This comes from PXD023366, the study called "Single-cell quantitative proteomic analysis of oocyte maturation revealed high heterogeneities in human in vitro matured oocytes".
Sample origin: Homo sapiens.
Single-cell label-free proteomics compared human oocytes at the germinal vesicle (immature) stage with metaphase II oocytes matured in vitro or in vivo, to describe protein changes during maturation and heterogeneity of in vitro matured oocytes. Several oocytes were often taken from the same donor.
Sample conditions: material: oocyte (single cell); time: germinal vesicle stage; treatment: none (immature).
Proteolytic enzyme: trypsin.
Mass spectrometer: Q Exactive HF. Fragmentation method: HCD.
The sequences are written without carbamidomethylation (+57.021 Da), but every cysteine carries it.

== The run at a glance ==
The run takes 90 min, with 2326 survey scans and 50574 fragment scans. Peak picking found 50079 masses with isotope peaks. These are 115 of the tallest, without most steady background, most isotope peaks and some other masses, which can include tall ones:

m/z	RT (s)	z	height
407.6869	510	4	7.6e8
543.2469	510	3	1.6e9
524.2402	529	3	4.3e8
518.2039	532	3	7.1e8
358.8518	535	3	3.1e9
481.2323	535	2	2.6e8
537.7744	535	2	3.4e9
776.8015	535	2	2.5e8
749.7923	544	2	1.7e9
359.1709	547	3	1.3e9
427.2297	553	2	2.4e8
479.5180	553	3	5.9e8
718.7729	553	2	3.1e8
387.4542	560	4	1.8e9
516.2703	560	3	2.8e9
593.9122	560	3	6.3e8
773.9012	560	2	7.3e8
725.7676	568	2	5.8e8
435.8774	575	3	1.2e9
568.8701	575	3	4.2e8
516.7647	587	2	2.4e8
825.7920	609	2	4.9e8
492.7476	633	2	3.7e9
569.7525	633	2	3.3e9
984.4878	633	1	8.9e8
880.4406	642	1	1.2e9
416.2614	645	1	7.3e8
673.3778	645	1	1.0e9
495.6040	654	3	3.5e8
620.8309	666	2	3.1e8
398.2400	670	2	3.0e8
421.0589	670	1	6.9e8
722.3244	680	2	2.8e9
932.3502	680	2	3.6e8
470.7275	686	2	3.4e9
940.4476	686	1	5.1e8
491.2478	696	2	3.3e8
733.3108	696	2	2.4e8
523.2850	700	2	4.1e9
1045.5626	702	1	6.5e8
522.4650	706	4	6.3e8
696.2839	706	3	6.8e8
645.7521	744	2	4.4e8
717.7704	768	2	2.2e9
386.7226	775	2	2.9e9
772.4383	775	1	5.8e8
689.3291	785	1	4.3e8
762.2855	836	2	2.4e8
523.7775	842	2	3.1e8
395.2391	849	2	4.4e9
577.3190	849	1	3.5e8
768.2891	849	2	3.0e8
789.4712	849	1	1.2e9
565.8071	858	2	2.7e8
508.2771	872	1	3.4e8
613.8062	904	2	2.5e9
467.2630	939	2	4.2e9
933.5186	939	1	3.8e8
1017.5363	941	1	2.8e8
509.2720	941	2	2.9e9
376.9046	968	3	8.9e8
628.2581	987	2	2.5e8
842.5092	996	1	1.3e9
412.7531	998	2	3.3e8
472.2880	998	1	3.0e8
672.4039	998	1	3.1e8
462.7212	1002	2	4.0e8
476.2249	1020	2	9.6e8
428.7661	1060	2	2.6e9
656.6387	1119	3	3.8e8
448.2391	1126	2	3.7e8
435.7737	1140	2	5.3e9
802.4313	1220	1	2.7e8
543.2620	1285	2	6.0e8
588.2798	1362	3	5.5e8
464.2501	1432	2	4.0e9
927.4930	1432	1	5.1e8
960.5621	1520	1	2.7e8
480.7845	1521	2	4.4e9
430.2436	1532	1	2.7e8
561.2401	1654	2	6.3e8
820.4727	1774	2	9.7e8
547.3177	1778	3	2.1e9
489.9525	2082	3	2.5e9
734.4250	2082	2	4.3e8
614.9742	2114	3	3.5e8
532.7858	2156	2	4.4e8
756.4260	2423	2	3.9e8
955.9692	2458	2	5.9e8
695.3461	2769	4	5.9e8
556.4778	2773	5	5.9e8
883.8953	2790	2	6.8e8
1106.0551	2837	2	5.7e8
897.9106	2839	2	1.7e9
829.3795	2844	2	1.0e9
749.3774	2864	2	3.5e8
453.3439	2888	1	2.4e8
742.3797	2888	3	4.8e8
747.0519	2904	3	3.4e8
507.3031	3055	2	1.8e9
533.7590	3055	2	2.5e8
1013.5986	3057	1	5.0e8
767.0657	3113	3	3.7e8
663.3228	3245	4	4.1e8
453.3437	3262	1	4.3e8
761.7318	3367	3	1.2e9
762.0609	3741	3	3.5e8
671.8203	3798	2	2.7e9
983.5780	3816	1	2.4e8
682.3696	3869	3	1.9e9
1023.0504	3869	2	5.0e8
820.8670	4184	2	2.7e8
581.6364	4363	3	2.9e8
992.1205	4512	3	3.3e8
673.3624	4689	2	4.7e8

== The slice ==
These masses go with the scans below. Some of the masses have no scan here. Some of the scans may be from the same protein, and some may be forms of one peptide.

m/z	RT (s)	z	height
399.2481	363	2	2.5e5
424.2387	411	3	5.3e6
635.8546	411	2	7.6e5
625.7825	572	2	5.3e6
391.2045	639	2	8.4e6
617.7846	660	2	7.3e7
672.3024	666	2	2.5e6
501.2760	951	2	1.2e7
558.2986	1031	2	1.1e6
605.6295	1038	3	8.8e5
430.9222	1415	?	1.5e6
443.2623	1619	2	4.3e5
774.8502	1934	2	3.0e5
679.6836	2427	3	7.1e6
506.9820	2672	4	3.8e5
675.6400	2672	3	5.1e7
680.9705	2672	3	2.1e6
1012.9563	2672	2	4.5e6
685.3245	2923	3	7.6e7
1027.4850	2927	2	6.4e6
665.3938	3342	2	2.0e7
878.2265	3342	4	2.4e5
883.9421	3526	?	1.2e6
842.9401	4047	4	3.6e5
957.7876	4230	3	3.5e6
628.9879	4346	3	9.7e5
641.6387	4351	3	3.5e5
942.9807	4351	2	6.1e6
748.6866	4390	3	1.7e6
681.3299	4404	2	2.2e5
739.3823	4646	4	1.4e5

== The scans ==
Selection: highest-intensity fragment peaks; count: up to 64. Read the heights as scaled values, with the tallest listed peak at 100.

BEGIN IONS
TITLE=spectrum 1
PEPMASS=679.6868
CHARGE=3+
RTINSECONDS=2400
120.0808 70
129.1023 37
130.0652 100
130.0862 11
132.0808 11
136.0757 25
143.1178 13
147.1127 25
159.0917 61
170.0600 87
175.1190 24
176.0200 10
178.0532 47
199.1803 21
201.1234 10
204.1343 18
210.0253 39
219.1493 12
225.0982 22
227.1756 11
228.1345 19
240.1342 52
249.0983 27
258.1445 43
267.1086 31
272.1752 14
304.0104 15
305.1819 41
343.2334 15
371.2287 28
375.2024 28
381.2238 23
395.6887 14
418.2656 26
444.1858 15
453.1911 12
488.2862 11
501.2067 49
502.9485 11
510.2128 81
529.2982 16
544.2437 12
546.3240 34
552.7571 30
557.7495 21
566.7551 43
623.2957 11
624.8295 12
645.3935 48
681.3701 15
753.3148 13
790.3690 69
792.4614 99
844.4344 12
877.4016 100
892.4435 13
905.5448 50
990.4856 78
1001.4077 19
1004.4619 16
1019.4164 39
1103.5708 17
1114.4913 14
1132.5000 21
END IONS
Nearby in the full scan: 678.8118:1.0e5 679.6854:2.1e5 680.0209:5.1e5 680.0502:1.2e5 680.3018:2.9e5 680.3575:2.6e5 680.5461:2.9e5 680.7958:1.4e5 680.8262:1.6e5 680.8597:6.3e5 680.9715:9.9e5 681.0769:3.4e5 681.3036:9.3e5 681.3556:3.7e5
Sequence: EHLGHESDNLLFVQITGK
Probability: 99%
Protein: Anamorsin (CIAPIN1, Q6FI81)
Fragment matches: 120.0808 (imm F); 129.1023 (y1-H2O); 130.0862 (y1-NH3); 147.1127 (y1); 199.1803 (internal-LL-CO); 201.1234 (y4-NH3++); 204.1343 (y2); 227.1756 (internal-LL); 228.1345 (internal-NL); 249.0983 (b2-H2O); 267.1086 (b2); 305.1819 (y3); 375.2024 (internal-FVQ); 418.2656 (y4); 444.1858 (b8-H2O++); 453.1911 (b8++); 488.2862 (internal-NLLF); 501.2067 (b9-H2O++); 510.2128 (b9++); 529.2982 (y5-NH3); 546.3240 (y5); 557.7495 (b10-H2O++); 566.7551 (b10++); 623.2957 (b11++); 645.3935 (y6); 792.4614 (y7); 905.5448 (y8); 1001.4077 (b9-H2O); 1019.4164 (b9); 1114.4913 (b10-H2O); 1132.5000 (b10)

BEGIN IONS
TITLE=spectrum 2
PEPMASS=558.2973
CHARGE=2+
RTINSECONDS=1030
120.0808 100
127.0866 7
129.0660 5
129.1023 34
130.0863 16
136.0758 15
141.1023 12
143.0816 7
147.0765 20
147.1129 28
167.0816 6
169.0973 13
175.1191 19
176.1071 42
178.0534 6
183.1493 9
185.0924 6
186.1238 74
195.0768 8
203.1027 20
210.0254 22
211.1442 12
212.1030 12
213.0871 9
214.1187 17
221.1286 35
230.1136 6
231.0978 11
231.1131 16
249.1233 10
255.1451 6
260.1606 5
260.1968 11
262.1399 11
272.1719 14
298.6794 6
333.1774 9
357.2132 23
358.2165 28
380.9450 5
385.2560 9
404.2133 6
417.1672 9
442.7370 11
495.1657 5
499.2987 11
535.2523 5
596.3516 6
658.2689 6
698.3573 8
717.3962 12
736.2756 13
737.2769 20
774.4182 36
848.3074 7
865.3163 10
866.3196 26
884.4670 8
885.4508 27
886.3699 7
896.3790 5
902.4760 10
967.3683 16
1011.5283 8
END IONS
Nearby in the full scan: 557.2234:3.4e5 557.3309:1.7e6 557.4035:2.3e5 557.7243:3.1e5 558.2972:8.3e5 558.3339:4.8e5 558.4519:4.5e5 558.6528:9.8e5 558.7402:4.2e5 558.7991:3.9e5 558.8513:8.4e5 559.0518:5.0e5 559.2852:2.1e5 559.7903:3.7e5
Sequence: NVQGPSCILK
Probability: 99%
Protein: Inactive protein-arginine deiminase type-6 (PADI6, Q6TGC4)
Fragment matches: 129.1023 (y1-H2O); 130.0863 (y1-NH3); 147.1129 (y1); 186.1238 (a2); 214.1187 (b2); 260.1968 (y2); 442.7370 (y8-H2O++); 717.3962 (y6); 774.4182 (y7); 884.4670 (y8-H2O); 885.4508 (y8-NH3); 902.4760 (y8)

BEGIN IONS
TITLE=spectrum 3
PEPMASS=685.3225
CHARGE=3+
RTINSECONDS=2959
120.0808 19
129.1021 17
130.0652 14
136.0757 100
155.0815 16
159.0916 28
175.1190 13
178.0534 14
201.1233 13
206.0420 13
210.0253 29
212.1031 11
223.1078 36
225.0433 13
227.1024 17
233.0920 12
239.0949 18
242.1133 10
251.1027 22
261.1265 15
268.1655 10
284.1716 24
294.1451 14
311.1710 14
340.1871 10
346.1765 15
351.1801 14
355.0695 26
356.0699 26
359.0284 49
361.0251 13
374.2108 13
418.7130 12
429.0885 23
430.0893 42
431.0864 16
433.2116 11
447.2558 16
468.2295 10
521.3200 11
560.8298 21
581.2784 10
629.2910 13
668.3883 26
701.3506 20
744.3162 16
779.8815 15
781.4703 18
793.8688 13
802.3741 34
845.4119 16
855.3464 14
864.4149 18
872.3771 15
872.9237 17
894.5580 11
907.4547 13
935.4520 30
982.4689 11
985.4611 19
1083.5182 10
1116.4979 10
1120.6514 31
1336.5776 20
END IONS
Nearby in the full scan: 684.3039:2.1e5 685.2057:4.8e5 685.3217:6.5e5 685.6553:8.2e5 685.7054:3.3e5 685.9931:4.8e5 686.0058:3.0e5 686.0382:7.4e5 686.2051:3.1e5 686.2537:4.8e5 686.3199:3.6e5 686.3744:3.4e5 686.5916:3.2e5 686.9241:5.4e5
Sequence: YSLSPGIGYMIQDTEDHK
Probability: 99%
Protein: Inactive protein-arginine deiminase type-6 (PADI6, Q6TGC4)
Fragment matches: 129.1021 (y1-H2O); 136.0757 (imm Y); 223.1078 (a2); 233.0920 (b2-H2O); 242.1133 (internal-SPG); 251.1027 (b2); 268.1655 (internal-PGI); 284.1716 (y2); 346.1765 (b3-H2O); 433.2116 (b4-H2O); 629.2910 (y5); 744.3162 (y6); 793.8688 (y14-NH3++); 802.3741 (y14++); 855.3464 (y7-NH3); 872.3771 (y7); 985.4611 (y8); 1116.4979 (y9); 1336.5776 (y11)
Likely also present: RHPYFYAPELLFFAKR, charge 3, m/z 685.71; its peaks: 175.1190 (y1); 521.3200 (y4); 668.3883 (y5); 701.3506 (b5); 781.4703 (y6); 864.4149 (b6); 894.5580 (y7); 935.4520 (b7); 1120.6514 (y9)

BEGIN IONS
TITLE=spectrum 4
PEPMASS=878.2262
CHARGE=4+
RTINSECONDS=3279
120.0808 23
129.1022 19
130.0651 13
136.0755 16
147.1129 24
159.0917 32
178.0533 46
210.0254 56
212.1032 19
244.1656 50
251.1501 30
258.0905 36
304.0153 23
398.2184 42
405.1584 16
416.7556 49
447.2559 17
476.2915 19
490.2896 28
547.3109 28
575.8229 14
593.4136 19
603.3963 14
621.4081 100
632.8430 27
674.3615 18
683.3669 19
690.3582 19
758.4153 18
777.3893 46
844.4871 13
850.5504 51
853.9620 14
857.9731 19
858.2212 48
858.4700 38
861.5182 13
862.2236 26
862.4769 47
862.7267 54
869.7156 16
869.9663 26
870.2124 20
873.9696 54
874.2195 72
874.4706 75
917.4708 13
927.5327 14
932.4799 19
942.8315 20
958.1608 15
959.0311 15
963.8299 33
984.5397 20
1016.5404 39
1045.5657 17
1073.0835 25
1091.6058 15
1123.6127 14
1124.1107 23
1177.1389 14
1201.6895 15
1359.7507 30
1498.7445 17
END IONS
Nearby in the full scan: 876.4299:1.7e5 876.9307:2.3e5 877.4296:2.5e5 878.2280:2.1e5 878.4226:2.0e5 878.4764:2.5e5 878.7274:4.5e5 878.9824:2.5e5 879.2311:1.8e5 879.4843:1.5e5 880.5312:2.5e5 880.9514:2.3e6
Sequence: EHLGHESDNLLFVQITGKKPNFEVGSSRQLK as its M+2 isotope
Probability: 30%
Protein: Anamorsin (CIAPIN1, Q6FI81), if the peptide is right
Fragment matches: 120.0808 (imm F); 129.1022 (y1-H2O); 147.1129 (y1); 575.8229 (y10++); 632.8430 (y11++); 758.4153 (y7-NH3); 917.4708 (b16++); 1123.6127 (y20-NH3++); 1124.1107 (y20-NH3++ isotope); 1359.7507 (y24++)

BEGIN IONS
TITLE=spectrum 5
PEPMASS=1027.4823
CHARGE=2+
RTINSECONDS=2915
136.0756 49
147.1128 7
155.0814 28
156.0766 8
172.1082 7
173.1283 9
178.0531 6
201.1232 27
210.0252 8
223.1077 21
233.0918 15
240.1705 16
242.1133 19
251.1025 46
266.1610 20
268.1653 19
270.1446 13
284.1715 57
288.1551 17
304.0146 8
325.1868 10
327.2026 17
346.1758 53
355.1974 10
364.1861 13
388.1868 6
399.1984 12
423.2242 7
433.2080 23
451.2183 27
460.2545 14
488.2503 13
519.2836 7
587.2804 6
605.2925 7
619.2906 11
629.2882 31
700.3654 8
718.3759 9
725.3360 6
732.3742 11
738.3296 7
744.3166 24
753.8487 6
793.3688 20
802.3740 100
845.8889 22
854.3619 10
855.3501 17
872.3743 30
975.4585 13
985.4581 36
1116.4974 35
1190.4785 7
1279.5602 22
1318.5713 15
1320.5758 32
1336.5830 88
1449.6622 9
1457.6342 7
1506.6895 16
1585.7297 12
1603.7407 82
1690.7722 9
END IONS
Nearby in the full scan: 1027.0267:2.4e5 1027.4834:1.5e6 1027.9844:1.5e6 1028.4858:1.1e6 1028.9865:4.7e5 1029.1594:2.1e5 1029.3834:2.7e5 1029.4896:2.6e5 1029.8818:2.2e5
The same neutral mass as scan 3, at another charge. Recurring here: scan 3's y2, y5, y6, y7, y8, y9, y11 and y14++.
Sequence: YSLSPGIGYMIQDTEDHK
Probability: 99%
Protein: Inactive protein-arginine deiminase type-6 (PADI6, Q6TGC4)
Fragment matches: 136.0756 (imm Y); 147.1128 (y1); 155.0814 (internal-PG); 173.1283 (internal-SL-CO); 201.1232 (internal-SL); 223.1077 (a2); 233.0918 (b2-H2O); 242.1133 (internal-SPG); 251.1025 (b2); 266.1610 (y2-H2O); 268.1653 (internal-PGI); 270.1446 (internal-SLS-H2O); 284.1715 (y2); 288.1551 (internal-SLS); 325.1868 (internal-PGIG); 346.1758 (b3-H2O); 355.1974 (internal-LSPG); 364.1861 (b3); 399.1984 (y3); 423.2242 (a4); 433.2080 (b4-H2O); 451.2183 (b4); 488.2503 (internal-PGIGY); 587.2804 (b6-H2O); 605.2925 (b6); 619.2906 (internal-PGIGYM); 629.2882 (y5); 700.3654 (b7-H2O); 718.3759 (b7); 725.3360 (y12++); 744.3166 (y6); 753.8487 (y13++); 793.3688 (y14-H2O++); 802.3740 (y14++); 845.8889 (y15++); 854.3619 (y7-H2O); 855.3501 (y7-NH3); 872.3743 (y7); 985.4581 (y8); 1116.4974 (y9); 1279.5602 (y10); 1318.5713 (y11-H2O); 1336.5830 (y11); 1449.6622 (y12); 1506.6895 (y13); 1585.7297 (y14-H2O); 1603.7407 (y14); 1690.7722 (y15)

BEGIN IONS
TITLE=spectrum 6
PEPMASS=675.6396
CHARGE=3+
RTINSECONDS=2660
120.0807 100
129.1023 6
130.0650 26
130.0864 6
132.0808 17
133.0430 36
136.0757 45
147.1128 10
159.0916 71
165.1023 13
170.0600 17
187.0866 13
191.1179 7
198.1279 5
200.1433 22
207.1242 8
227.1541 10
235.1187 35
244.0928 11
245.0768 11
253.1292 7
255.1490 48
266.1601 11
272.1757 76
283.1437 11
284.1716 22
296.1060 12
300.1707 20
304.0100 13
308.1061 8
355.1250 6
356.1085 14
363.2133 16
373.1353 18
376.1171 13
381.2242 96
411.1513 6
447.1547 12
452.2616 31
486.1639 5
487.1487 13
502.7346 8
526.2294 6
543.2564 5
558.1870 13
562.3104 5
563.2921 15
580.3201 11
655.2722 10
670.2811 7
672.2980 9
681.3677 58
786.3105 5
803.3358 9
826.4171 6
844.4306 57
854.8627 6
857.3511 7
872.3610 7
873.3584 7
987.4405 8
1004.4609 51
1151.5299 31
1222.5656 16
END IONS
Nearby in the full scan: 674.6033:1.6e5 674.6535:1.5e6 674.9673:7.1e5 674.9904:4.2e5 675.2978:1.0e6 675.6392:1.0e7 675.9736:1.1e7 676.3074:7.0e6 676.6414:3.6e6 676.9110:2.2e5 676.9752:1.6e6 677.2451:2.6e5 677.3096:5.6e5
Sequence: WLQDEMAFCYTQAPHK
Probability: 99%
Protein: Inactive protein-arginine deiminase type-6 (PADI6, Q6TGC4)
Fragment matches: 120.0807 (imm F); 129.1023 (y1-H2O); 130.0864 (y1-NH3); 133.0430 (imm C(cam)); 136.0757 (imm Y); 147.1128 (y1); 159.0916 (imm W); 191.1179 (y3++); 207.1242 (internal-PH-CO); 235.1187 (internal-PH); 244.0928 (internal-QD); 245.0768 (internal-DE); 266.1601 (y2-H2O); 272.1757 (a2); 284.1716 (y2); 300.1707 (b2); 308.1061 (internal-FC); 355.1250 (internal-QDE-H2O); 363.2133 (y3-H2O); 373.1353 (internal-QDE); 376.1171 (internal-DEM); 381.2242 (y3); 447.1547 (internal-DEMA); 452.2616 (y4); 502.7346 (y8++); 526.2294 (b4-NH3); 543.2564 (b4); 563.2921 (y5-NH3); 580.3201 (y5); 655.2722 (b5-NH3); 672.2980 (b5); 681.3677 (y6); 786.3105 (b6-NH3); 803.3358 (b6); 826.4171 (y7-H2O); 844.4306 (y7); 854.8627 (y14-NH3++); 857.3511 (b7-NH3); 987.4405 (y8-NH3); 1004.4609 (y8); 1151.5299 (y9); 1222.5656 (y10)

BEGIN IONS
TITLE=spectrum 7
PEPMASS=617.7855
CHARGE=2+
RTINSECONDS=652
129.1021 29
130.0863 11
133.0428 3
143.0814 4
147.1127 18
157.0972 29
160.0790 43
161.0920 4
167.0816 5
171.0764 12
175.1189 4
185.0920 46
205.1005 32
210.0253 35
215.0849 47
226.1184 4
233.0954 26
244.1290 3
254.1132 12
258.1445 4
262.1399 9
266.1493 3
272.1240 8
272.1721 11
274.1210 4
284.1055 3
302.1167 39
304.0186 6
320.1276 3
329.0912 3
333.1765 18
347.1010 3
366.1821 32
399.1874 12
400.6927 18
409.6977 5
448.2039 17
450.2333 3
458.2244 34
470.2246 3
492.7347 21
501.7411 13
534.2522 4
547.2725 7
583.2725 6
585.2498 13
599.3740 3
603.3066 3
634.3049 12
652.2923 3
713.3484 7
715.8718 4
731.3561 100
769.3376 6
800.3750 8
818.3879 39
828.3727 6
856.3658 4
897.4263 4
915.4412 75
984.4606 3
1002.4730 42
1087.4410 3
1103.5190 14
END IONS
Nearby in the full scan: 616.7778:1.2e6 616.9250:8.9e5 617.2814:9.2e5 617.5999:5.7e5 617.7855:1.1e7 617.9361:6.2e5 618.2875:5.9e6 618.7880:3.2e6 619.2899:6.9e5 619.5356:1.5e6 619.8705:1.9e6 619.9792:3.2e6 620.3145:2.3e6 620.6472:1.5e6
Sequence: MTSPSPSVDADK
Probability: 99%
Protein: Inactive protein-arginine deiminase type-6 (PADI6, Q6TGC4)
Fragment matches: 129.1021 (y1-H2O); 130.0863 (y1-NH3); 147.1127 (y1); 157.0972 (internal-SP-CO); 167.0816 (internal-SP-H2O); 185.0920 (internal-SP); 205.1005 (a2); 215.0849 (b2-H2O); 233.0954 (b2); 244.1290 (y2-H2O); 254.1132 (internal-SPS-H2O); 262.1399 (y2); 272.1240 (internal-SPS); 302.1167 (b3-H2O); 320.1276 (b3); 333.1765 (y3); 366.1821 (y7++); 399.1874 (internal-PSVD); 400.6927 (y8-H2O++); 409.6977 (y8++); 448.2039 (y4); 458.2244 (y9++); 470.2246 (internal-PSVDA); 492.7347 (y10-H2O++); 501.7411 (y10++); 547.2725 (y5); 583.2725 (internal-PSPSVD); 585.2498 (internal-PSVDAD); 634.3049 (y6); 713.3484 (y7-H2O); 731.3561 (y7); 800.3750 (y8-H2O); 818.3879 (y8); 897.4263 (y9-H2O); 915.4412 (y9); 984.4606 (y10-H2O); 1002.4730 (y10); 1103.5190 (y11)

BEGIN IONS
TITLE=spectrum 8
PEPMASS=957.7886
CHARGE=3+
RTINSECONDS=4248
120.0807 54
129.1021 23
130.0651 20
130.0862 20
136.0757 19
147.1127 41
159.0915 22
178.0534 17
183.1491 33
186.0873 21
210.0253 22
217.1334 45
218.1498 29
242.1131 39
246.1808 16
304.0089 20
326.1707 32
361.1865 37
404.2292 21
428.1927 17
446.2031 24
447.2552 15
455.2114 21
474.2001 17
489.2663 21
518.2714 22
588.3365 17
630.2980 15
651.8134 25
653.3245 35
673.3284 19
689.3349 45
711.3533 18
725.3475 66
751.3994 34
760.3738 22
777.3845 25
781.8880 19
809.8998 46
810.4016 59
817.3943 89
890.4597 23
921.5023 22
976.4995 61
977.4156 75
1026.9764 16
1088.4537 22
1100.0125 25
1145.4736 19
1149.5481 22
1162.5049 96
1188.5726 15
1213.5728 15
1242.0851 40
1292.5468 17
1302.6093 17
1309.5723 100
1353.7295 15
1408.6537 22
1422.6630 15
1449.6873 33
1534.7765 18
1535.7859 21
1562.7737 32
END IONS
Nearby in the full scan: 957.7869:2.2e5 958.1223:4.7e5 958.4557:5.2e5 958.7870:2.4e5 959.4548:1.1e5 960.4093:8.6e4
Sequence: SGPFGQVFRPDNFIFGQCGAGNNWAK
Probability: 99%
Protein: Tubulin beta-8 chain (TUBB8, Q3ZCM7)
Fragment matches: 120.0807 (imm F); 129.1021 (y1-H2O); 130.0862 (y1-NH3); 147.1127 (y1); 159.0915 (imm W); 186.0873 (internal-GQ); 218.1498 (y2); 242.1131 (b3); 404.2292 (y3); 428.1927 (b5-H2O); 446.2031 (b5); 474.2001 (internal-PDNF); 518.2714 (y4); 651.8134 (b12++); 673.3284 (b7); 689.3349 (y6); 725.3475 (b13++); 760.3738 (y7); 781.8880 (b14++); 817.3943 (y8); 976.4995 (b9); 977.4156 (y9); 1088.4537 (y10-NH3); 1100.0125 (y19++); 1145.4736 (y11-NH3); 1149.5481 (y20++); 1162.5049 (y11); 1188.5726 (b11); 1213.5728 (y21++); 1242.0851 (y22++); 1292.5468 (y12-NH3); 1302.6093 (b12); 1309.5723 (y12); 1422.6630 (y13); 1449.6873 (b13); 1534.7765 (a14); 1535.7859 (a14 isotope); 1562.7737 (b14)

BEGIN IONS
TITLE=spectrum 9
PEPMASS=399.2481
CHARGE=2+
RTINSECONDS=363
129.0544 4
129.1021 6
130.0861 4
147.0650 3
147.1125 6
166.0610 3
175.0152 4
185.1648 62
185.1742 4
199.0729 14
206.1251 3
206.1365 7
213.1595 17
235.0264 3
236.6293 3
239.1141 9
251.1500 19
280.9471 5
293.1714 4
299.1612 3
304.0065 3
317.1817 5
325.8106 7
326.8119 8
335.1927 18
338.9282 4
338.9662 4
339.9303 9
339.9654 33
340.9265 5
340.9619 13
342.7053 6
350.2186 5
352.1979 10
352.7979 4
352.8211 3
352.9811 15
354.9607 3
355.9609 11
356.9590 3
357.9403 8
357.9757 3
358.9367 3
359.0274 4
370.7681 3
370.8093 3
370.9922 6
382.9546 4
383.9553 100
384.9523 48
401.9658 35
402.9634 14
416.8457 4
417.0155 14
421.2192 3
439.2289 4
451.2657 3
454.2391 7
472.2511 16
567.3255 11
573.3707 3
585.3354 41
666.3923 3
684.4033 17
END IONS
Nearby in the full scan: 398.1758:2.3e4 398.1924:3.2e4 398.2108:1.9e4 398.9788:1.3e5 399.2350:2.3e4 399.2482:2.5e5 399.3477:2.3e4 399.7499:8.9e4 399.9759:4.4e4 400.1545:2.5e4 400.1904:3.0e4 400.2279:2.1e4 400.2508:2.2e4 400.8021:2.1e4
Sequence: LVLHTSK
Probability: 98%
Protein: Inactive protein-arginine deiminase type-6 (PADI6, Q6TGC4)
Fragment matches: 129.1021 (y1-H2O); 130.0861 (y1-NH3); 147.1125 (y1); 185.1648 (a2); 213.1595 (b2); 236.6293 (y4++); 293.1714 (y5++); 317.1817 (y3-H2O); 335.1927 (y3); 342.7053 (y6++); 350.2186 (internal-VLH); 352.1979 (internal-LHT); 439.2289 (internal-LHTS); 451.2657 (internal-VLHT); 454.2391 (y4-H2O); 472.2511 (y4); 567.3255 (y5-H2O); 585.3354 (y5); 666.3923 (y6-H2O); 684.4033 (y6)

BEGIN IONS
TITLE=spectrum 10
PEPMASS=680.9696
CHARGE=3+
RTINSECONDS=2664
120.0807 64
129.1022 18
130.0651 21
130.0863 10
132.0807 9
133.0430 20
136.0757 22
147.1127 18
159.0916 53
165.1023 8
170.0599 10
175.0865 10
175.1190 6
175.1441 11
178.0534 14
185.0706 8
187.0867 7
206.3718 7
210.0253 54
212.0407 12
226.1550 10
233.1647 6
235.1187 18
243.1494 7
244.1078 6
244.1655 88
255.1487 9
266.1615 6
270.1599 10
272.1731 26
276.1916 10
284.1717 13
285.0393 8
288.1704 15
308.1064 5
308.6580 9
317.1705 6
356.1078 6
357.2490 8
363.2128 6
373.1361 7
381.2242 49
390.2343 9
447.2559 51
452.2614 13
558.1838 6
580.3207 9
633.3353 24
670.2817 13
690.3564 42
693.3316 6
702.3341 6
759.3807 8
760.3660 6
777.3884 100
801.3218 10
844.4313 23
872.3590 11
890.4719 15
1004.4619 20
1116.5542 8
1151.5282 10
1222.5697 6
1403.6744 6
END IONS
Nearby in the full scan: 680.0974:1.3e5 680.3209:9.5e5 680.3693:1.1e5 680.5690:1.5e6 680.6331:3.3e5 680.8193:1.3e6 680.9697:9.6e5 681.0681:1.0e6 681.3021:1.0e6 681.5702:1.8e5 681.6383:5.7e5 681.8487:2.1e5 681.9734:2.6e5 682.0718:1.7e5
Against scan 6, the neutral mass is about 15.99 Da heavier. Recurring here: scan 6's y2, y3, y4, y5, y7, y8, y9 and y10.
Sequence: WLQDEM[+15.9949]AFCYTQAPHK
Probability: 99%
Protein: Inactive protein-arginine deiminase type-6 (PADI6, Q6TGC4)
Fragment matches: 120.0807 (imm F); 129.1022 (y1-H2O); 130.0863 (y1-NH3); 133.0430 (imm C(cam)); 136.0757 (imm Y); 147.1127 (y1); 159.0916 (imm W); 266.1615 (y2-H2O); 272.1731 (a2); 284.1717 (y2); 363.2128 (y3-H2O); 373.1361 (internal-QDE); 381.2242 (y3); 452.2614 (y4); 580.3207 (y5); 801.3218 (b6-H2O); 844.4313 (y7); 872.3590 (b7-H2O); 1004.4619 (y8); 1151.5282 (y9); 1222.5697 (y10)

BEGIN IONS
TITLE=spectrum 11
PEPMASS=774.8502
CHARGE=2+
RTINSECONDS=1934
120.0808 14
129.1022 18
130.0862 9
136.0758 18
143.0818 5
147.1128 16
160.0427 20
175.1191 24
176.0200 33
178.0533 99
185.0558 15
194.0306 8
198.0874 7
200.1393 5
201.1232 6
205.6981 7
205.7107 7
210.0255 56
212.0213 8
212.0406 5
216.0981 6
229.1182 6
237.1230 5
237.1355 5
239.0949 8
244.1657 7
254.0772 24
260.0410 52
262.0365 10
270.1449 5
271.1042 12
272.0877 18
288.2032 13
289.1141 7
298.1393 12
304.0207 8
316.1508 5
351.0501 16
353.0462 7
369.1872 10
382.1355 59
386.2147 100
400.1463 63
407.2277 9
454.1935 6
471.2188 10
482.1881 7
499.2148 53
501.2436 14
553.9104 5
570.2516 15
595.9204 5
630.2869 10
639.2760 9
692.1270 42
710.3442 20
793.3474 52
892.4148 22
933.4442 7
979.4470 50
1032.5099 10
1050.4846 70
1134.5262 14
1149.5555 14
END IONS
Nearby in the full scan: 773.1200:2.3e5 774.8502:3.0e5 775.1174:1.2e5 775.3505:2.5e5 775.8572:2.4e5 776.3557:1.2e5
Sequence: SN[-17.0265]SQVASVYEDPNR
Probability: 55%
Competing matches: SNSQ[-17.0265]VASVYEDPNR (prob. 20%)
The site of the modification is ambiguous.
Protein: Inactive protein-arginine deiminase type-6 (PADI6, Q6TGC4), if the peptide is right
Fragment matches, taking the likeliest candidate: 136.0758 (imm Y); 175.1191 (y1); 185.0558 (b2); 198.0874 (internal-SQ-H2O); 216.0981 (internal-SQ); 254.0772 (b3-H2O); 272.0877 (b3); 369.1872 (y3-NH3); 382.1355 (b4-H2O); 386.2147 (y3); 400.1463 (b4); 471.2188 (a5); 482.1881 (b5-NH3); 499.2148 (b5); 501.2436 (y4); 570.2516 (b6); 630.2869 (y5); 639.2760 (b7-H2O); 793.3474 (y6); 892.4148 (y7); 979.4470 (y8); 1050.4846 (y9); 1149.5555 (y10)

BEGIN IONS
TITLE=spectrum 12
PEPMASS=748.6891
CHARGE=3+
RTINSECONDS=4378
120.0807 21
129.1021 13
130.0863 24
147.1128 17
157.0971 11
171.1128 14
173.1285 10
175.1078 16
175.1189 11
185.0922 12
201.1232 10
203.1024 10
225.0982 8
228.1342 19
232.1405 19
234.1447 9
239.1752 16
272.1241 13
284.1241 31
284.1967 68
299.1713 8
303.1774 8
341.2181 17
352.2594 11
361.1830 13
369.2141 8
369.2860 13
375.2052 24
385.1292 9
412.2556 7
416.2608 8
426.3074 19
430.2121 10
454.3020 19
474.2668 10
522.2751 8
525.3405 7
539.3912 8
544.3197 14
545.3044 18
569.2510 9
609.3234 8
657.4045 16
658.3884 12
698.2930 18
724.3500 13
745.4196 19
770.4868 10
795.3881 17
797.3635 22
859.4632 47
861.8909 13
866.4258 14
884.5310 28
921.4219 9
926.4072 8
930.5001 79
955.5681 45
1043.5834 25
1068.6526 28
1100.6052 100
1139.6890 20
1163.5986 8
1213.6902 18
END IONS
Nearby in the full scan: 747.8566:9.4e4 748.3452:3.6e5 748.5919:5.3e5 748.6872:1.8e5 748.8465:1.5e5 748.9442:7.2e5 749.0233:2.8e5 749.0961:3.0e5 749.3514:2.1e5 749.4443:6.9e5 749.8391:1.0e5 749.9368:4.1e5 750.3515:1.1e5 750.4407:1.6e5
Sequence: TTSLILDTPQAADLDEFPMK plus a potassium ion in place of a proton (+37.956 Da), site not determined
Probability: 40%
Protein: Inactive protein-arginine deiminase type-6 (PADI6, Q6TGC4), if the peptide is right
Fragment matches: 120.0807 (imm F); 129.1021 (y1-H2O); 130.0863 (y1-NH3); 147.1128 (y1); 175.1078 (a2); 185.0922 (b2-H2O); 203.1024 (b2); 272.1241 (b3-H2O); 375.2052 (y3); 522.2751 (y4); 921.4219 (y16++)

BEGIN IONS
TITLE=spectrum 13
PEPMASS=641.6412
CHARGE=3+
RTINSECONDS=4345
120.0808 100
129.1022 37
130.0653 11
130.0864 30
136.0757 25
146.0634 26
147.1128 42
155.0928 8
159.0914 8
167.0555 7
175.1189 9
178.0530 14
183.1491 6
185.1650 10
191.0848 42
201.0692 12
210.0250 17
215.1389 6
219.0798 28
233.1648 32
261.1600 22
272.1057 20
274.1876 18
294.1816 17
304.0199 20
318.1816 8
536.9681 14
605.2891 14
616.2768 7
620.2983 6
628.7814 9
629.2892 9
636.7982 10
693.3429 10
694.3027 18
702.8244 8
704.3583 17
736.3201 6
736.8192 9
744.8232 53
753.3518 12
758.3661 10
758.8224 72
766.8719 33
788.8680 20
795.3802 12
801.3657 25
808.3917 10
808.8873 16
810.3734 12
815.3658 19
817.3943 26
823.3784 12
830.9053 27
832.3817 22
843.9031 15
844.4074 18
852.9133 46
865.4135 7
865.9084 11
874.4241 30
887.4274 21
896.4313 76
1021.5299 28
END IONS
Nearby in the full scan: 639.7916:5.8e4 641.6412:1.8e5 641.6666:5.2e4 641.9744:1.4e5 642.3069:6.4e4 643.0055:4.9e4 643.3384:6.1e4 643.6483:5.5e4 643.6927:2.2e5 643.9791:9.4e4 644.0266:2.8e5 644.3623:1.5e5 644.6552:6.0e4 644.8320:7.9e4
Sequence: MSATFIGNNTAIQELFK with a potassium ion in place of a proton (+37.956 Da); the site is not settled
Probability: 90%
Protein: Tubulin beta-8 chain (TUBB8, Q3ZCM7)
Fragment matches: 120.0808 (imm F); 129.1022 (y1-H2O); 130.0864 (y1-NH3); 147.1128 (y1); 191.0848 (a2); 201.0692 (b2-H2O); 219.0798 (b2); 233.1648 (internal-FI-CO); 261.1600 (internal-FI); 272.1057 (b3-H2O); 294.1816 (y2); 318.1816 (internal-FIG); 636.7982 (y11++); 693.3429 (y12++); 758.3661 (y13-NH3++); 766.8719 (y13++); 808.3917 (y14-H2O++); 808.8873 (y14-NH3++); 817.3943 (y14++); 843.9031 (y15-H2O++); 844.4074 (y15-NH3++); 852.9133 (y15++); 887.4274 (y16-H2O++); 896.4313 (y16++)

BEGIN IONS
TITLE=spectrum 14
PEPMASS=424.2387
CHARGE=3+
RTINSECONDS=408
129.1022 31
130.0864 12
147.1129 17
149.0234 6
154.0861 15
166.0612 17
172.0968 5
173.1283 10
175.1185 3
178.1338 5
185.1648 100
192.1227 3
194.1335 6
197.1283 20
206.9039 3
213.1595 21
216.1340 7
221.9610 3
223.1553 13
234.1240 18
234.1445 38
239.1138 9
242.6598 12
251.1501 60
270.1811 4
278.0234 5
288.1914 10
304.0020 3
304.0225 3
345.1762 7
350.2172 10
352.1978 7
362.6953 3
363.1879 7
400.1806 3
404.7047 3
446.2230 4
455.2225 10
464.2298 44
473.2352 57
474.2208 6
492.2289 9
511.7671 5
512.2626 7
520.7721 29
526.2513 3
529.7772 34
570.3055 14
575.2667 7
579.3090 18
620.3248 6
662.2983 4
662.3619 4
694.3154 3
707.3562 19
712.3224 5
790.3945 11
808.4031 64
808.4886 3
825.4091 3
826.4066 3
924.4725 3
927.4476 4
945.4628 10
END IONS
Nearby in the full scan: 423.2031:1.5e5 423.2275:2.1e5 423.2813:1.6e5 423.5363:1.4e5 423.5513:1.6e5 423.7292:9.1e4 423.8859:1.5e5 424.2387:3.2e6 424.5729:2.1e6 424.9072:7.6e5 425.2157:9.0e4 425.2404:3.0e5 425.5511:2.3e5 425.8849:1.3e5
Relative to scan 9, this peptide measures about 473.21 Da heavier. Recurring here: scan 9's b2 and y1. Shifted by that mass, divided by the ion's charge: scan 9's y3 to 808.4031 (y7 here), y4 to 945.4628 (y8 here), y4++ to 473.2352 (y8++ here), y5++ to 529.7772 (y9++ here), y6++ to 579.3090 (y10++ here).
Sequence: LVLHTSKEESK
Probability: 99%
Protein: Inactive protein-arginine deiminase type-6 (PADI6, Q6TGC4)
Fragment matches: 129.1022 (y1-H2O); 130.0864 (y1-NH3); 147.1129 (y1); 185.1648 (a2); 213.1595 (b2); 216.1340 (y2-H2O); 223.1553 (internal-LH-CO); 234.1445 (y2); 239.1138 (internal-HT); 251.1501 (internal-LH); 345.1762 (y3-H2O); 350.2172 (internal-VLH); 352.1978 (internal-LHT); 363.1879 (y3); 404.7047 (y7++); 446.2230 (internal-TSKE); 464.2298 (y8-H2O++); 473.2352 (y8++); 474.2208 (y4-H2O); 492.2289 (y4); 520.7721 (y9-H2O++); 529.7772 (y9++); 570.3055 (y10-H2O++); 579.3090 (y10++); 620.3248 (y5); 707.3562 (y6); 790.3945 (y7-H2O); 808.4031 (y7); 927.4476 (y8-H2O); 945.4628 (y8)

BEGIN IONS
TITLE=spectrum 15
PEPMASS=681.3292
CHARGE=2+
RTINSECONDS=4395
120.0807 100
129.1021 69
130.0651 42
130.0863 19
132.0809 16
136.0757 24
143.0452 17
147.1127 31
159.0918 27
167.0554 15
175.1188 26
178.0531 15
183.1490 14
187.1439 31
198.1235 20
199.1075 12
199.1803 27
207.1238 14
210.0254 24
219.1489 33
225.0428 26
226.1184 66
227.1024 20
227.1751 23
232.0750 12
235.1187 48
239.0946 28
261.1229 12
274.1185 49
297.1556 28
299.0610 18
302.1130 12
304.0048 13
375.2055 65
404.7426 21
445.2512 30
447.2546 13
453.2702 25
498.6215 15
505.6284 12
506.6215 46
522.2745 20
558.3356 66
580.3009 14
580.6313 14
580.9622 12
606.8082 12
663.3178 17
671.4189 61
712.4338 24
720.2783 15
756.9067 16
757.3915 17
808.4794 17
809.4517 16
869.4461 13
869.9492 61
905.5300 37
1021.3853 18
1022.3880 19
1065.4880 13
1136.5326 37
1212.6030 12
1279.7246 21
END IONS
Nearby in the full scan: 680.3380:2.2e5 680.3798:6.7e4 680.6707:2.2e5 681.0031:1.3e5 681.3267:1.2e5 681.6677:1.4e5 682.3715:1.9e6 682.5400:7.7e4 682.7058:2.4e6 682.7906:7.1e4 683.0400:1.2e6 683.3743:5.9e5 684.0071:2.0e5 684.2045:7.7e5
Sequence: PQAADLDEFPMK
Probability: 65%
Protein: Inactive protein-arginine deiminase type-6 (PADI6, Q6TGC4), if the peptide is right
Fragment matches: 120.0807 (imm F); 129.1021 (y1-H2O); 130.0863 (y1-NH3); 147.1127 (y1); 198.1235 (a2); 226.1184 (b2); 297.1556 (b3); 375.2055 (y3); 522.2745 (y4); 1065.4880 (y9); 1136.5326 (y10)

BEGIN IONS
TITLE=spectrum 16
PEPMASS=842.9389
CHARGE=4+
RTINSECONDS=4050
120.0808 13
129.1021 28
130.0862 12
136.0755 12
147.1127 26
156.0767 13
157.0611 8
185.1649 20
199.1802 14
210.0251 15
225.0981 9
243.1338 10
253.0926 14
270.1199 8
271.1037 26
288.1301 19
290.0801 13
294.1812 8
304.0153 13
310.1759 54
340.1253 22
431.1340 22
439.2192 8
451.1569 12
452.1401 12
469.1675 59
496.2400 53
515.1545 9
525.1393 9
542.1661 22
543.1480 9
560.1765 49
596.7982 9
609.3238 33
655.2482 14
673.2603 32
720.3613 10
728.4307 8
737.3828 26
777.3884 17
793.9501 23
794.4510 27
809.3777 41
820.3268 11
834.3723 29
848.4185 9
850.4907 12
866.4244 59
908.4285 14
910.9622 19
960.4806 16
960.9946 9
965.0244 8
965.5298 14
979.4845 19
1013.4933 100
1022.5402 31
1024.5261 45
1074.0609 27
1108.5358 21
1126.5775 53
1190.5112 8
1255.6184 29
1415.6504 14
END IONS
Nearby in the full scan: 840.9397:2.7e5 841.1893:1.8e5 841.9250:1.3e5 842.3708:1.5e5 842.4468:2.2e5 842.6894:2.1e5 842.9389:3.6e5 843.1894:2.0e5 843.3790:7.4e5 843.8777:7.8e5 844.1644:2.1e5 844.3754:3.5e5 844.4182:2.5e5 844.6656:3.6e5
Sequence: SGTYSRKPLLPYTPGSDVAGVIEAVGDNASAFK as its M+1 isotope
Probability: 90%
Protein: Quinone oxidoreductase (CRYZ, Q08257)
Fragment matches: 120.0808 (imm F); 129.1021 (y1-H2O); 130.0862 (y1-NH3); 136.0755 (imm Y); 147.1127 (y1); 294.1812 (y2); 809.3777 (y8); 866.4244 (y18-H2O++); 910.9622 (b17++); 979.4845 (y10); 1024.5261 (b20++); 1074.0609 (b21++); 1108.5358 (y11)

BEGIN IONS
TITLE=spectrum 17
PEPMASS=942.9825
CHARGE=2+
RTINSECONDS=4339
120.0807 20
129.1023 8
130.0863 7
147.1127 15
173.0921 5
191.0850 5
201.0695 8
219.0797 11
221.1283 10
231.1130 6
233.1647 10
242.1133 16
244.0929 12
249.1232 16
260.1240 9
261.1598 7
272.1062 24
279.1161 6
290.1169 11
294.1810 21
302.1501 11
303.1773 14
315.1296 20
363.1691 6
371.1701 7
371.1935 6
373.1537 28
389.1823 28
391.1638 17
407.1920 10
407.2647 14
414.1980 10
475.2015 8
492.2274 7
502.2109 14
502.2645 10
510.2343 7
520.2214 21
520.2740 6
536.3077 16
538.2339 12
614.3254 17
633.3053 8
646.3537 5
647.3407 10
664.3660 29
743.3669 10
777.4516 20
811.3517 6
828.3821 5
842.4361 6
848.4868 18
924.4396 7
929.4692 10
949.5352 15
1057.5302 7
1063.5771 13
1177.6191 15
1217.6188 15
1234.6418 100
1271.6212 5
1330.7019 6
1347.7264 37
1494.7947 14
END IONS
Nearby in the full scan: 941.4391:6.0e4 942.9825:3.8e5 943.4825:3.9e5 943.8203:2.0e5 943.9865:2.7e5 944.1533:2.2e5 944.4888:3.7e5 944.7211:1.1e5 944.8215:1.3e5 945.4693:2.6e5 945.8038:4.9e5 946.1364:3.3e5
Compared with scan 13, the neutral mass is about 37.95 Da lighter. The peaks in common include scan 13's b2, y1 and y2.
Sequence: MSATFIGNNTAIQELFK
Probability: 99%
Protein: Tubulin beta-8 chain (TUBB8, Q3ZCM7)
Fragment matches: 120.0807 (imm F); 129.1023 (y1-H2O); 130.0863 (y1-NH3); 147.1127 (y1); 173.0921 (internal-AT); 191.0850 (a2); 201.0695 (b2-H2O); 219.0797 (b2); 221.1283 (internal-TF-CO); 231.1130 (internal-TF-H2O); 233.1647 (internal-FI-CO); 242.1133 (internal-SAT-H2O); 249.1232 (internal-TF); 260.1240 (internal-SAT); 261.1598 (internal-FI); 272.1062 (b3-H2O); 290.1169 (b3); 294.1810 (y2); 363.1691 (a4); 371.1935 (internal-IQE); 373.1537 (b4-H2O); 391.1638 (b4); 407.1920 (internal-SATF); 407.2647 (y3); 510.2343 (a5); 520.2214 (b5-H2O); 536.3077 (y4); 538.2339 (b5); 633.3053 (b6-H2O); 646.3537 (y5-H2O); 647.3407 (y5-NH3); 664.3660 (y5); 777.4516 (y6); 848.4868 (y7); 949.5352 (y8); 1063.5771 (y9); 1177.6191 (y10); 1217.6188 (y11-NH3); 1234.6418 (y11); 1330.7019 (y12-NH3); 1347.7264 (y12); 1494.7947 (y13)

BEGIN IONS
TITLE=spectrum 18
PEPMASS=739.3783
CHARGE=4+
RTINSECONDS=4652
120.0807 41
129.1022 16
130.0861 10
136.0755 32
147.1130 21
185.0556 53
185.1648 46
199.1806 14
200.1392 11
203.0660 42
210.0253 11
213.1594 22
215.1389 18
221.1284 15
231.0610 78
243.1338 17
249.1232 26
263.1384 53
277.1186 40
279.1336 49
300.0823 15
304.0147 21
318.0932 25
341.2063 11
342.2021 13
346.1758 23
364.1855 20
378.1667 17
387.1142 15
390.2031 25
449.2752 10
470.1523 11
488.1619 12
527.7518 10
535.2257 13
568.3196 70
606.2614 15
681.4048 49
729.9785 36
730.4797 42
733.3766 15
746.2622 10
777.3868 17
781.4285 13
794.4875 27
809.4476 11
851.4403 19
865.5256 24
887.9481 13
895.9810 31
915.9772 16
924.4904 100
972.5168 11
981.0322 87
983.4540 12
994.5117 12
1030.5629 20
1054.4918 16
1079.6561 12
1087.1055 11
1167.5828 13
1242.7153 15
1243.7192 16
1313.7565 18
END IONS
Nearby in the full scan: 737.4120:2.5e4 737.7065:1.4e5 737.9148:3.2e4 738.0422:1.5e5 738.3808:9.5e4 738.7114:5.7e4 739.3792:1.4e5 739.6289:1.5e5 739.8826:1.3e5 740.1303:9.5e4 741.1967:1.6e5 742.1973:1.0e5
Sequence: DN[+0.9840]SSTFELVLGPDQHAYTLALLGNHLK
Probability: 95%
Protein: Inactive protein-arginine deiminase type-6 (PADI6, Q6TGC4)
Fragment matches: 120.0807 (imm F); 129.1022 (y1-H2O); 130.0861 (y1-NH3); 136.0755 (imm Y); 147.1130 (y1); 185.1648 (internal-LV-CO); 203.0660 (a2); 213.1594 (internal-LV); 215.1389 (internal-TL); 221.1284 (internal-TF-CO); 231.0610 (b2); 243.1338 (internal-EL); 249.1232 (internal-TF); 277.1186 (internal-FE); 300.0823 (b3-H2O); 318.0932 (b3); 341.2063 (y6++); 342.2021 (internal-ELV); 378.1667 (internal-TFE); 387.1142 (b4-H2O); 390.2031 (internal-FEL); 488.1619 (b5-H2O); 568.3196 (y5); 681.4048 (y6); 781.4285 (y14-NH3++); 794.4875 (y7); 865.5256 (y8); 895.9810 (y16++); 915.9772 (y17-NH3++); 924.4904 (y17++); 972.5168 (y18-NH3++); 981.0322 (y18++); 1030.5629 (y19++); 1079.6561 (y10); 1087.1055 (y20++); 1242.7153 (y11); 1243.7192 (y11 isotope); 1313.7565 (y12)

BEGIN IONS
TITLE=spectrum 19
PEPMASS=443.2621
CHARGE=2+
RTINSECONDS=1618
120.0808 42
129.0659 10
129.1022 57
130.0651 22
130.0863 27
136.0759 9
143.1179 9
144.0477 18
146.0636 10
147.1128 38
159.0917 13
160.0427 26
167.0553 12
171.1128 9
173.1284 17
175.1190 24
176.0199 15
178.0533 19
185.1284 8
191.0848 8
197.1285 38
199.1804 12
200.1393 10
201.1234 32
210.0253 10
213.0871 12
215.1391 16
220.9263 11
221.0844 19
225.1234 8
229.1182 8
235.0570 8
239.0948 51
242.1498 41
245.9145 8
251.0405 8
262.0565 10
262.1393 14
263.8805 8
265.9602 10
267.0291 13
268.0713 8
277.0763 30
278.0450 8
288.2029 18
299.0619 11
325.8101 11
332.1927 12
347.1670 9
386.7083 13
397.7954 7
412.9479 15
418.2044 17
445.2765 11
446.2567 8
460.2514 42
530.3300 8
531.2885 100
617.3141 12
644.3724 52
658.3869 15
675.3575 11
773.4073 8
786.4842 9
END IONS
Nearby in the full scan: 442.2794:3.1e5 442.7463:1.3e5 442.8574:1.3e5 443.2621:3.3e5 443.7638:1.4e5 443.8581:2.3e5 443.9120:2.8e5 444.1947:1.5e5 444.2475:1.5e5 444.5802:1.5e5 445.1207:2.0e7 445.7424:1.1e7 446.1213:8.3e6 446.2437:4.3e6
Sequence: AGLLAGDRL
Probability: 98%
Protein: Na(+)/H(+) exchange regulatory cofactor NHE-RF1 (NHERF1, O14745)
Fragment matches: 129.0659 (b2); 242.1498 (b3); 288.2029 (y2); 460.2514 (y4); 531.2885 (y5); 644.3724 (y6)

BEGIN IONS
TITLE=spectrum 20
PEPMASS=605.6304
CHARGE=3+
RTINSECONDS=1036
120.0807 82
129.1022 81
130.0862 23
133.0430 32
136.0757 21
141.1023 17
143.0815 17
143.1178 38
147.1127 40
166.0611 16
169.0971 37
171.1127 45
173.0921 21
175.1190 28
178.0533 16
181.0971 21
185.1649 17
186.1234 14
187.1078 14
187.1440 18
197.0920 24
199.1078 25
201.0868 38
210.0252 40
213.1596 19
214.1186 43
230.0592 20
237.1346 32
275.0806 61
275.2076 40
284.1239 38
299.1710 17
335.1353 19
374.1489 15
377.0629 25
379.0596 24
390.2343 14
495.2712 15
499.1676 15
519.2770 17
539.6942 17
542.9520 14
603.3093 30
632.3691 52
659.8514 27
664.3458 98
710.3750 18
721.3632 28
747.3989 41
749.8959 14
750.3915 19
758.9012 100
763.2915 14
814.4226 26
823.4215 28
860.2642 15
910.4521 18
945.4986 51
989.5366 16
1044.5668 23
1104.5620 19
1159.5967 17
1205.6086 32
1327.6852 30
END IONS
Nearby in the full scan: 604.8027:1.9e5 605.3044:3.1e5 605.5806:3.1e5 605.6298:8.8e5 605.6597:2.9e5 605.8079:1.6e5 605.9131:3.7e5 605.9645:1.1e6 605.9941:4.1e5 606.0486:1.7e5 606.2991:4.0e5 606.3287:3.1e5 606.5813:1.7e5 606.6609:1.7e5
Sequence: VNCNPADVGQQLEDKK
Probability: 99%
Protein: Inactive protein-arginine deiminase type-6 (PADI6, Q6TGC4)
Fragment matches: 129.1022 (y1-H2O); 130.0862 (y1-NH3); 133.0430 (imm C(cam)); 147.1127 (y1); 186.1234 (a2); 187.1078 (y3-NH3++); 197.0920 (b2-NH3); 214.1186 (b2); 275.2076 (y2); 284.1239 (internal-PAD); 374.1489 (b3); 390.2343 (y3); 519.2770 (y4); 664.3458 (y12++); 721.3632 (y13++); 945.4986 (y8); 1044.5668 (y9); 1159.5967 (y10); 1327.6852 (y12)

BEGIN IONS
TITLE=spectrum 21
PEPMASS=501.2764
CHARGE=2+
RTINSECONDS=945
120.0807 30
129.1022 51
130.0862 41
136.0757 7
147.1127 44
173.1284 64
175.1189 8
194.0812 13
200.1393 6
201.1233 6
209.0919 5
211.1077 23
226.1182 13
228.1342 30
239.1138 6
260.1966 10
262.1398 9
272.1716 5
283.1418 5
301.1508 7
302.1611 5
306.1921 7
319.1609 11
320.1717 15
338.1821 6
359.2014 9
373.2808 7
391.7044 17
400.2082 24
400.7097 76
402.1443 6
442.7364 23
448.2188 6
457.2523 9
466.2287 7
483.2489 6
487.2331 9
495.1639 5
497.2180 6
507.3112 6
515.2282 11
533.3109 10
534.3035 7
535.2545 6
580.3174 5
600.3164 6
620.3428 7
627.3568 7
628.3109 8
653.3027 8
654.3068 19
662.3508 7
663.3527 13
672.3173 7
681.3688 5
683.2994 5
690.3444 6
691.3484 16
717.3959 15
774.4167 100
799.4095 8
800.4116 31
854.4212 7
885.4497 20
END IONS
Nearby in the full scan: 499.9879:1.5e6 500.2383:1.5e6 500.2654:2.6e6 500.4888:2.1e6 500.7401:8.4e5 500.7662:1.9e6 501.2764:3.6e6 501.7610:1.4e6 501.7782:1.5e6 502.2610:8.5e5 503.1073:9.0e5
Against scan 2, the neutral mass is about 114.04 Da lighter. The peaks in common include scan 2's y1, y2, y6 and y7.
Sequence: VQGPSCILK
Probability: 99%
Protein: Inactive protein-arginine deiminase type-6 (PADI6, Q6TGC4)
Fragment matches: 129.1022 (y1-H2O); 130.0862 (y1-NH3); 147.1127 (y1); 200.1393 (a2); 211.1077 (b2-NH3); 228.1342 (b2); 260.1966 (y2); 283.1418 (internal-QGP); 302.1611 (y5-NH3++); 359.2014 (y6++); 373.2808 (y3); 402.1443 (internal-GPSC); 442.7364 (y8-H2O++); 533.3109 (y4); 620.3428 (y5); 717.3959 (y6); 774.4167 (y7); 885.4497 (y8-NH3)

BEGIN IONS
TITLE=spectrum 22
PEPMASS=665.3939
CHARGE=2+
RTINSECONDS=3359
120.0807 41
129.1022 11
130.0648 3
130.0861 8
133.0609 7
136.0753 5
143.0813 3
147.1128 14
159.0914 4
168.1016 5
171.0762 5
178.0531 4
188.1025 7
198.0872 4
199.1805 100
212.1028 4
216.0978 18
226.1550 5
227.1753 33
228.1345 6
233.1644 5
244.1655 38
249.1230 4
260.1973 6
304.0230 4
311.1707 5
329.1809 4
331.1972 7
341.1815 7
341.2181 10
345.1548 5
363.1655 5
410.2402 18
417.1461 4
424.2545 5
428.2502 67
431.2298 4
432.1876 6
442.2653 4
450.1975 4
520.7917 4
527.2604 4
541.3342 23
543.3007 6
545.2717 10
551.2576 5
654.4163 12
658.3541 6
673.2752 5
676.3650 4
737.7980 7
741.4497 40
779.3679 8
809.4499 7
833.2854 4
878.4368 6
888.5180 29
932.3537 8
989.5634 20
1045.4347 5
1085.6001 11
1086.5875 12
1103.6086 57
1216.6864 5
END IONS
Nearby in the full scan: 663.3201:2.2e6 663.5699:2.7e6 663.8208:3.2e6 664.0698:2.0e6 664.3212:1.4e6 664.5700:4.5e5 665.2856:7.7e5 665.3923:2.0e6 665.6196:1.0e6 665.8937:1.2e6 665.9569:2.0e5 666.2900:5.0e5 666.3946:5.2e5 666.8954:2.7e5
Sequence: IINTFSILPSPK
Probability: 99%
Protein: Tubulin beta-8 chain (TUBB8, Q3ZCM7) (or a close relative)
Fragment matches: 120.0807 (imm F); 129.1022 (y1-H2O); 130.0861 (y1-NH3); 147.1128 (y1); 188.1025 (internal-NT-CO); 198.0872 (internal-NT-H2O); 199.1805 (a2); 216.0978 (internal-NT); 226.1550 (y2-H2O); 227.1753 (b2); 228.1345 (internal-IN); 244.1655 (y2); 249.1230 (internal-TF); 311.1707 (internal-INT-H2O); 329.1809 (internal-INT); 331.1972 (y3); 341.2181 (b3); 345.1548 (internal-NTF-H2O); 363.1655 (internal-NTF); 410.2402 (y4-H2O); 424.2545 (b4-H2O); 428.2502 (y4); 442.2653 (b4); 450.1975 (internal-NTFS); 541.3342 (y5); 543.3007 (y10-H2O++); 654.4163 (y6); 658.3541 (b6-H2O); 676.3650 (b6); 741.4497 (y7); 888.5180 (y8); 989.5634 (y9); 1085.6001 (y10-H2O); 1086.5875 (y10-NH3); 1103.6086 (y10); 1216.6864 (y11)

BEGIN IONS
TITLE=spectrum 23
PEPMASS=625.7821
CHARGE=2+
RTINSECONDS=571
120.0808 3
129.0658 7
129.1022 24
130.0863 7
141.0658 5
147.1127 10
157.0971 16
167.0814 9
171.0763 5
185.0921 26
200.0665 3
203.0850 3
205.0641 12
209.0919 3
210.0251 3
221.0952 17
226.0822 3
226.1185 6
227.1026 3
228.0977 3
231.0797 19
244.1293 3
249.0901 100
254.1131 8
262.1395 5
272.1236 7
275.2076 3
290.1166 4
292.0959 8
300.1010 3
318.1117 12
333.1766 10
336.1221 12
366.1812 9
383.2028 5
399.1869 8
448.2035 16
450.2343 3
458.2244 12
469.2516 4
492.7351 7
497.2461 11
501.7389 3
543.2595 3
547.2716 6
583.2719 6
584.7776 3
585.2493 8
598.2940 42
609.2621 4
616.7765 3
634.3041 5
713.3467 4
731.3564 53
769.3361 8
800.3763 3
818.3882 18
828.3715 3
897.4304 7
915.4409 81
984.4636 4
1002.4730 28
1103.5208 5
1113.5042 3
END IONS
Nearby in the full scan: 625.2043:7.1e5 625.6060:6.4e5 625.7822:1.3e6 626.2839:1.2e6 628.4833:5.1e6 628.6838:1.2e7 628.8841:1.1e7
Compared with scan 7, the neutral mass is about 15.99 Da heavier. Recurring here: scan 7's y7, y7++, y8, y9, y9++, y10, y10++ and y11. Moved by the same mass: that scan's b2 to 249.0901, b3 to 336.1221.
Sequence: M[+15.9949]TSPSPSVDADK
Probability: 99%
Protein: Inactive protein-arginine deiminase type-6 (PADI6, Q6TGC4)
Fragment matches: 129.1022 (y1-H2O); 130.0863 (y1-NH3); 147.1127 (y1); 185.0921 (b2-CH4SO); 221.0952 (a2); 231.0797 (b2-H2O); 244.1293 (y2-H2O); 249.0901 (b2); 262.1395 (y2); 272.1236 (b3-CH4SO); 318.1117 (b3-H2O); 333.1766 (y3); 336.1221 (b3); 366.1812 (y7++); 399.1869 (internal-PSVD); 448.2035 (y4); 458.2244 (y9++); 492.7351 (y10-H2O++); 501.7389 (y10++); 543.2595 (y11-H2O++); 547.2716 (y5); 583.2719 (internal-PSPSVD); 585.2493 (internal-PSVDAD); 616.7765 (precursor-H2O++); 634.3041 (y6); 713.3467 (y7-H2O); 731.3564 (y7); 800.3763 (y8-H2O); 818.3882 (y8); 897.4304 (y9-H2O); 915.4409 (y9); 984.4636 (y10-H2O); 1002.4730 (y10); 1103.5208 (y11)

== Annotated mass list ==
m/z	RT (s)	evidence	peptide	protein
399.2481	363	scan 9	LVLHTSK	PADI6
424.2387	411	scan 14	LVLHTSKEESK	PADI6
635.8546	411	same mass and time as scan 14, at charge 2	LVLHTSKEESK	PADI6
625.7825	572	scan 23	M[+15.9949]TSPSPSVDADK	PADI6
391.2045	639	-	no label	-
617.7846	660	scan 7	MTSPSPSVDADK	PADI6
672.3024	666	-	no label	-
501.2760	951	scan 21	VQGPSCILK	PADI6
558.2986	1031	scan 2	NVQGPSCILK	PADI6
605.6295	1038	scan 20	VNCNPADVGQQLEDKK	PADI6
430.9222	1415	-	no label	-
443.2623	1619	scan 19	AGLLAGDRL	NHERF1
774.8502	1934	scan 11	SN[-17.0265]SQVASVYEDPNR (uncertain)	PADI6, if the peptide is right
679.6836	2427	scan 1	EHLGHESDNLLFVQITGK	CIAPIN1
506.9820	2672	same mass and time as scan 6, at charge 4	WLQDEMAFCYTQAPHK	PADI6
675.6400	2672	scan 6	WLQDEMAFCYTQAPHK	PADI6
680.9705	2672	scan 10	WLQDEM[+15.9949]AFCYTQAPHK	PADI6
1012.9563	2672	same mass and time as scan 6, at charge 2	WLQDEMAFCYTQAPHK	PADI6
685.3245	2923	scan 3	YSLSPGIGYMIQDTEDHK	PADI6
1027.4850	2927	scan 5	YSLSPGIGYMIQDTEDHK	PADI6
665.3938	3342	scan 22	IINTFSILPSPK	TUBB8 (or a close relative)
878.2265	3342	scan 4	EHLGHESDNLLFVQITGKKPNFEVGSSRQLK as its M+2 isotope (only a guess)	CIAPIN1, if the peptide is right
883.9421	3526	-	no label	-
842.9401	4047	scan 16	SGTYSRKPLLPYTPGSDVAGVIEAVGDNASAFK as its M+1 isotope	CRYZ
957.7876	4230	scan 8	SGPFGQVFRPDNFIFGQCGAGNNWAK	TUBB8
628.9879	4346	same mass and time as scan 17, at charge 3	MSATFIGNNTAIQELFK	TUBB8
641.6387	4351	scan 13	MSATFIGNNTAIQELFK, carrying a potassium ion in place of a proton (+37.956 Da) at an undetermined site	TUBB8
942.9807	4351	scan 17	MSATFIGNNTAIQELFK	TUBB8
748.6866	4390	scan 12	TTSLILDTPQAADLDEFPMK + a potassium ion in place of a proton (+37.956 Da) (site open) (only a guess)	PADI6, if the peptide is right
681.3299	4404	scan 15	PQAADLDEFPMK (uncertain)	PADI6, if the peptide is right
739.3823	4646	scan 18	DN[+0.9840]SSTFELVLGPDQHAYTLALLGNHLK	PADI6

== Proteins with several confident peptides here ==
- Scans 2, 3, 5, 6, 7, 9, 10, 14, 18, 20, 21 and 23: 9 peptides of Inactive protein-arginine deiminase type-6 (PADI6, Q6TGC4). These scans cover residues 87-98, 161-176, 195-204, 208-218, 228-254, 356-371 and 392-409 of its 694 residues. Scans 11, 12 and 15 may belong here too.
- Scans 8, 13, 17 and 22: 3 peptides of Tubulin beta-8 chain (TUBB8, Q3ZCM7). These scans cover residues 78-103, 163-174 and 363-379 of its 444 residues. 1 of the peptides could also come from a close relative.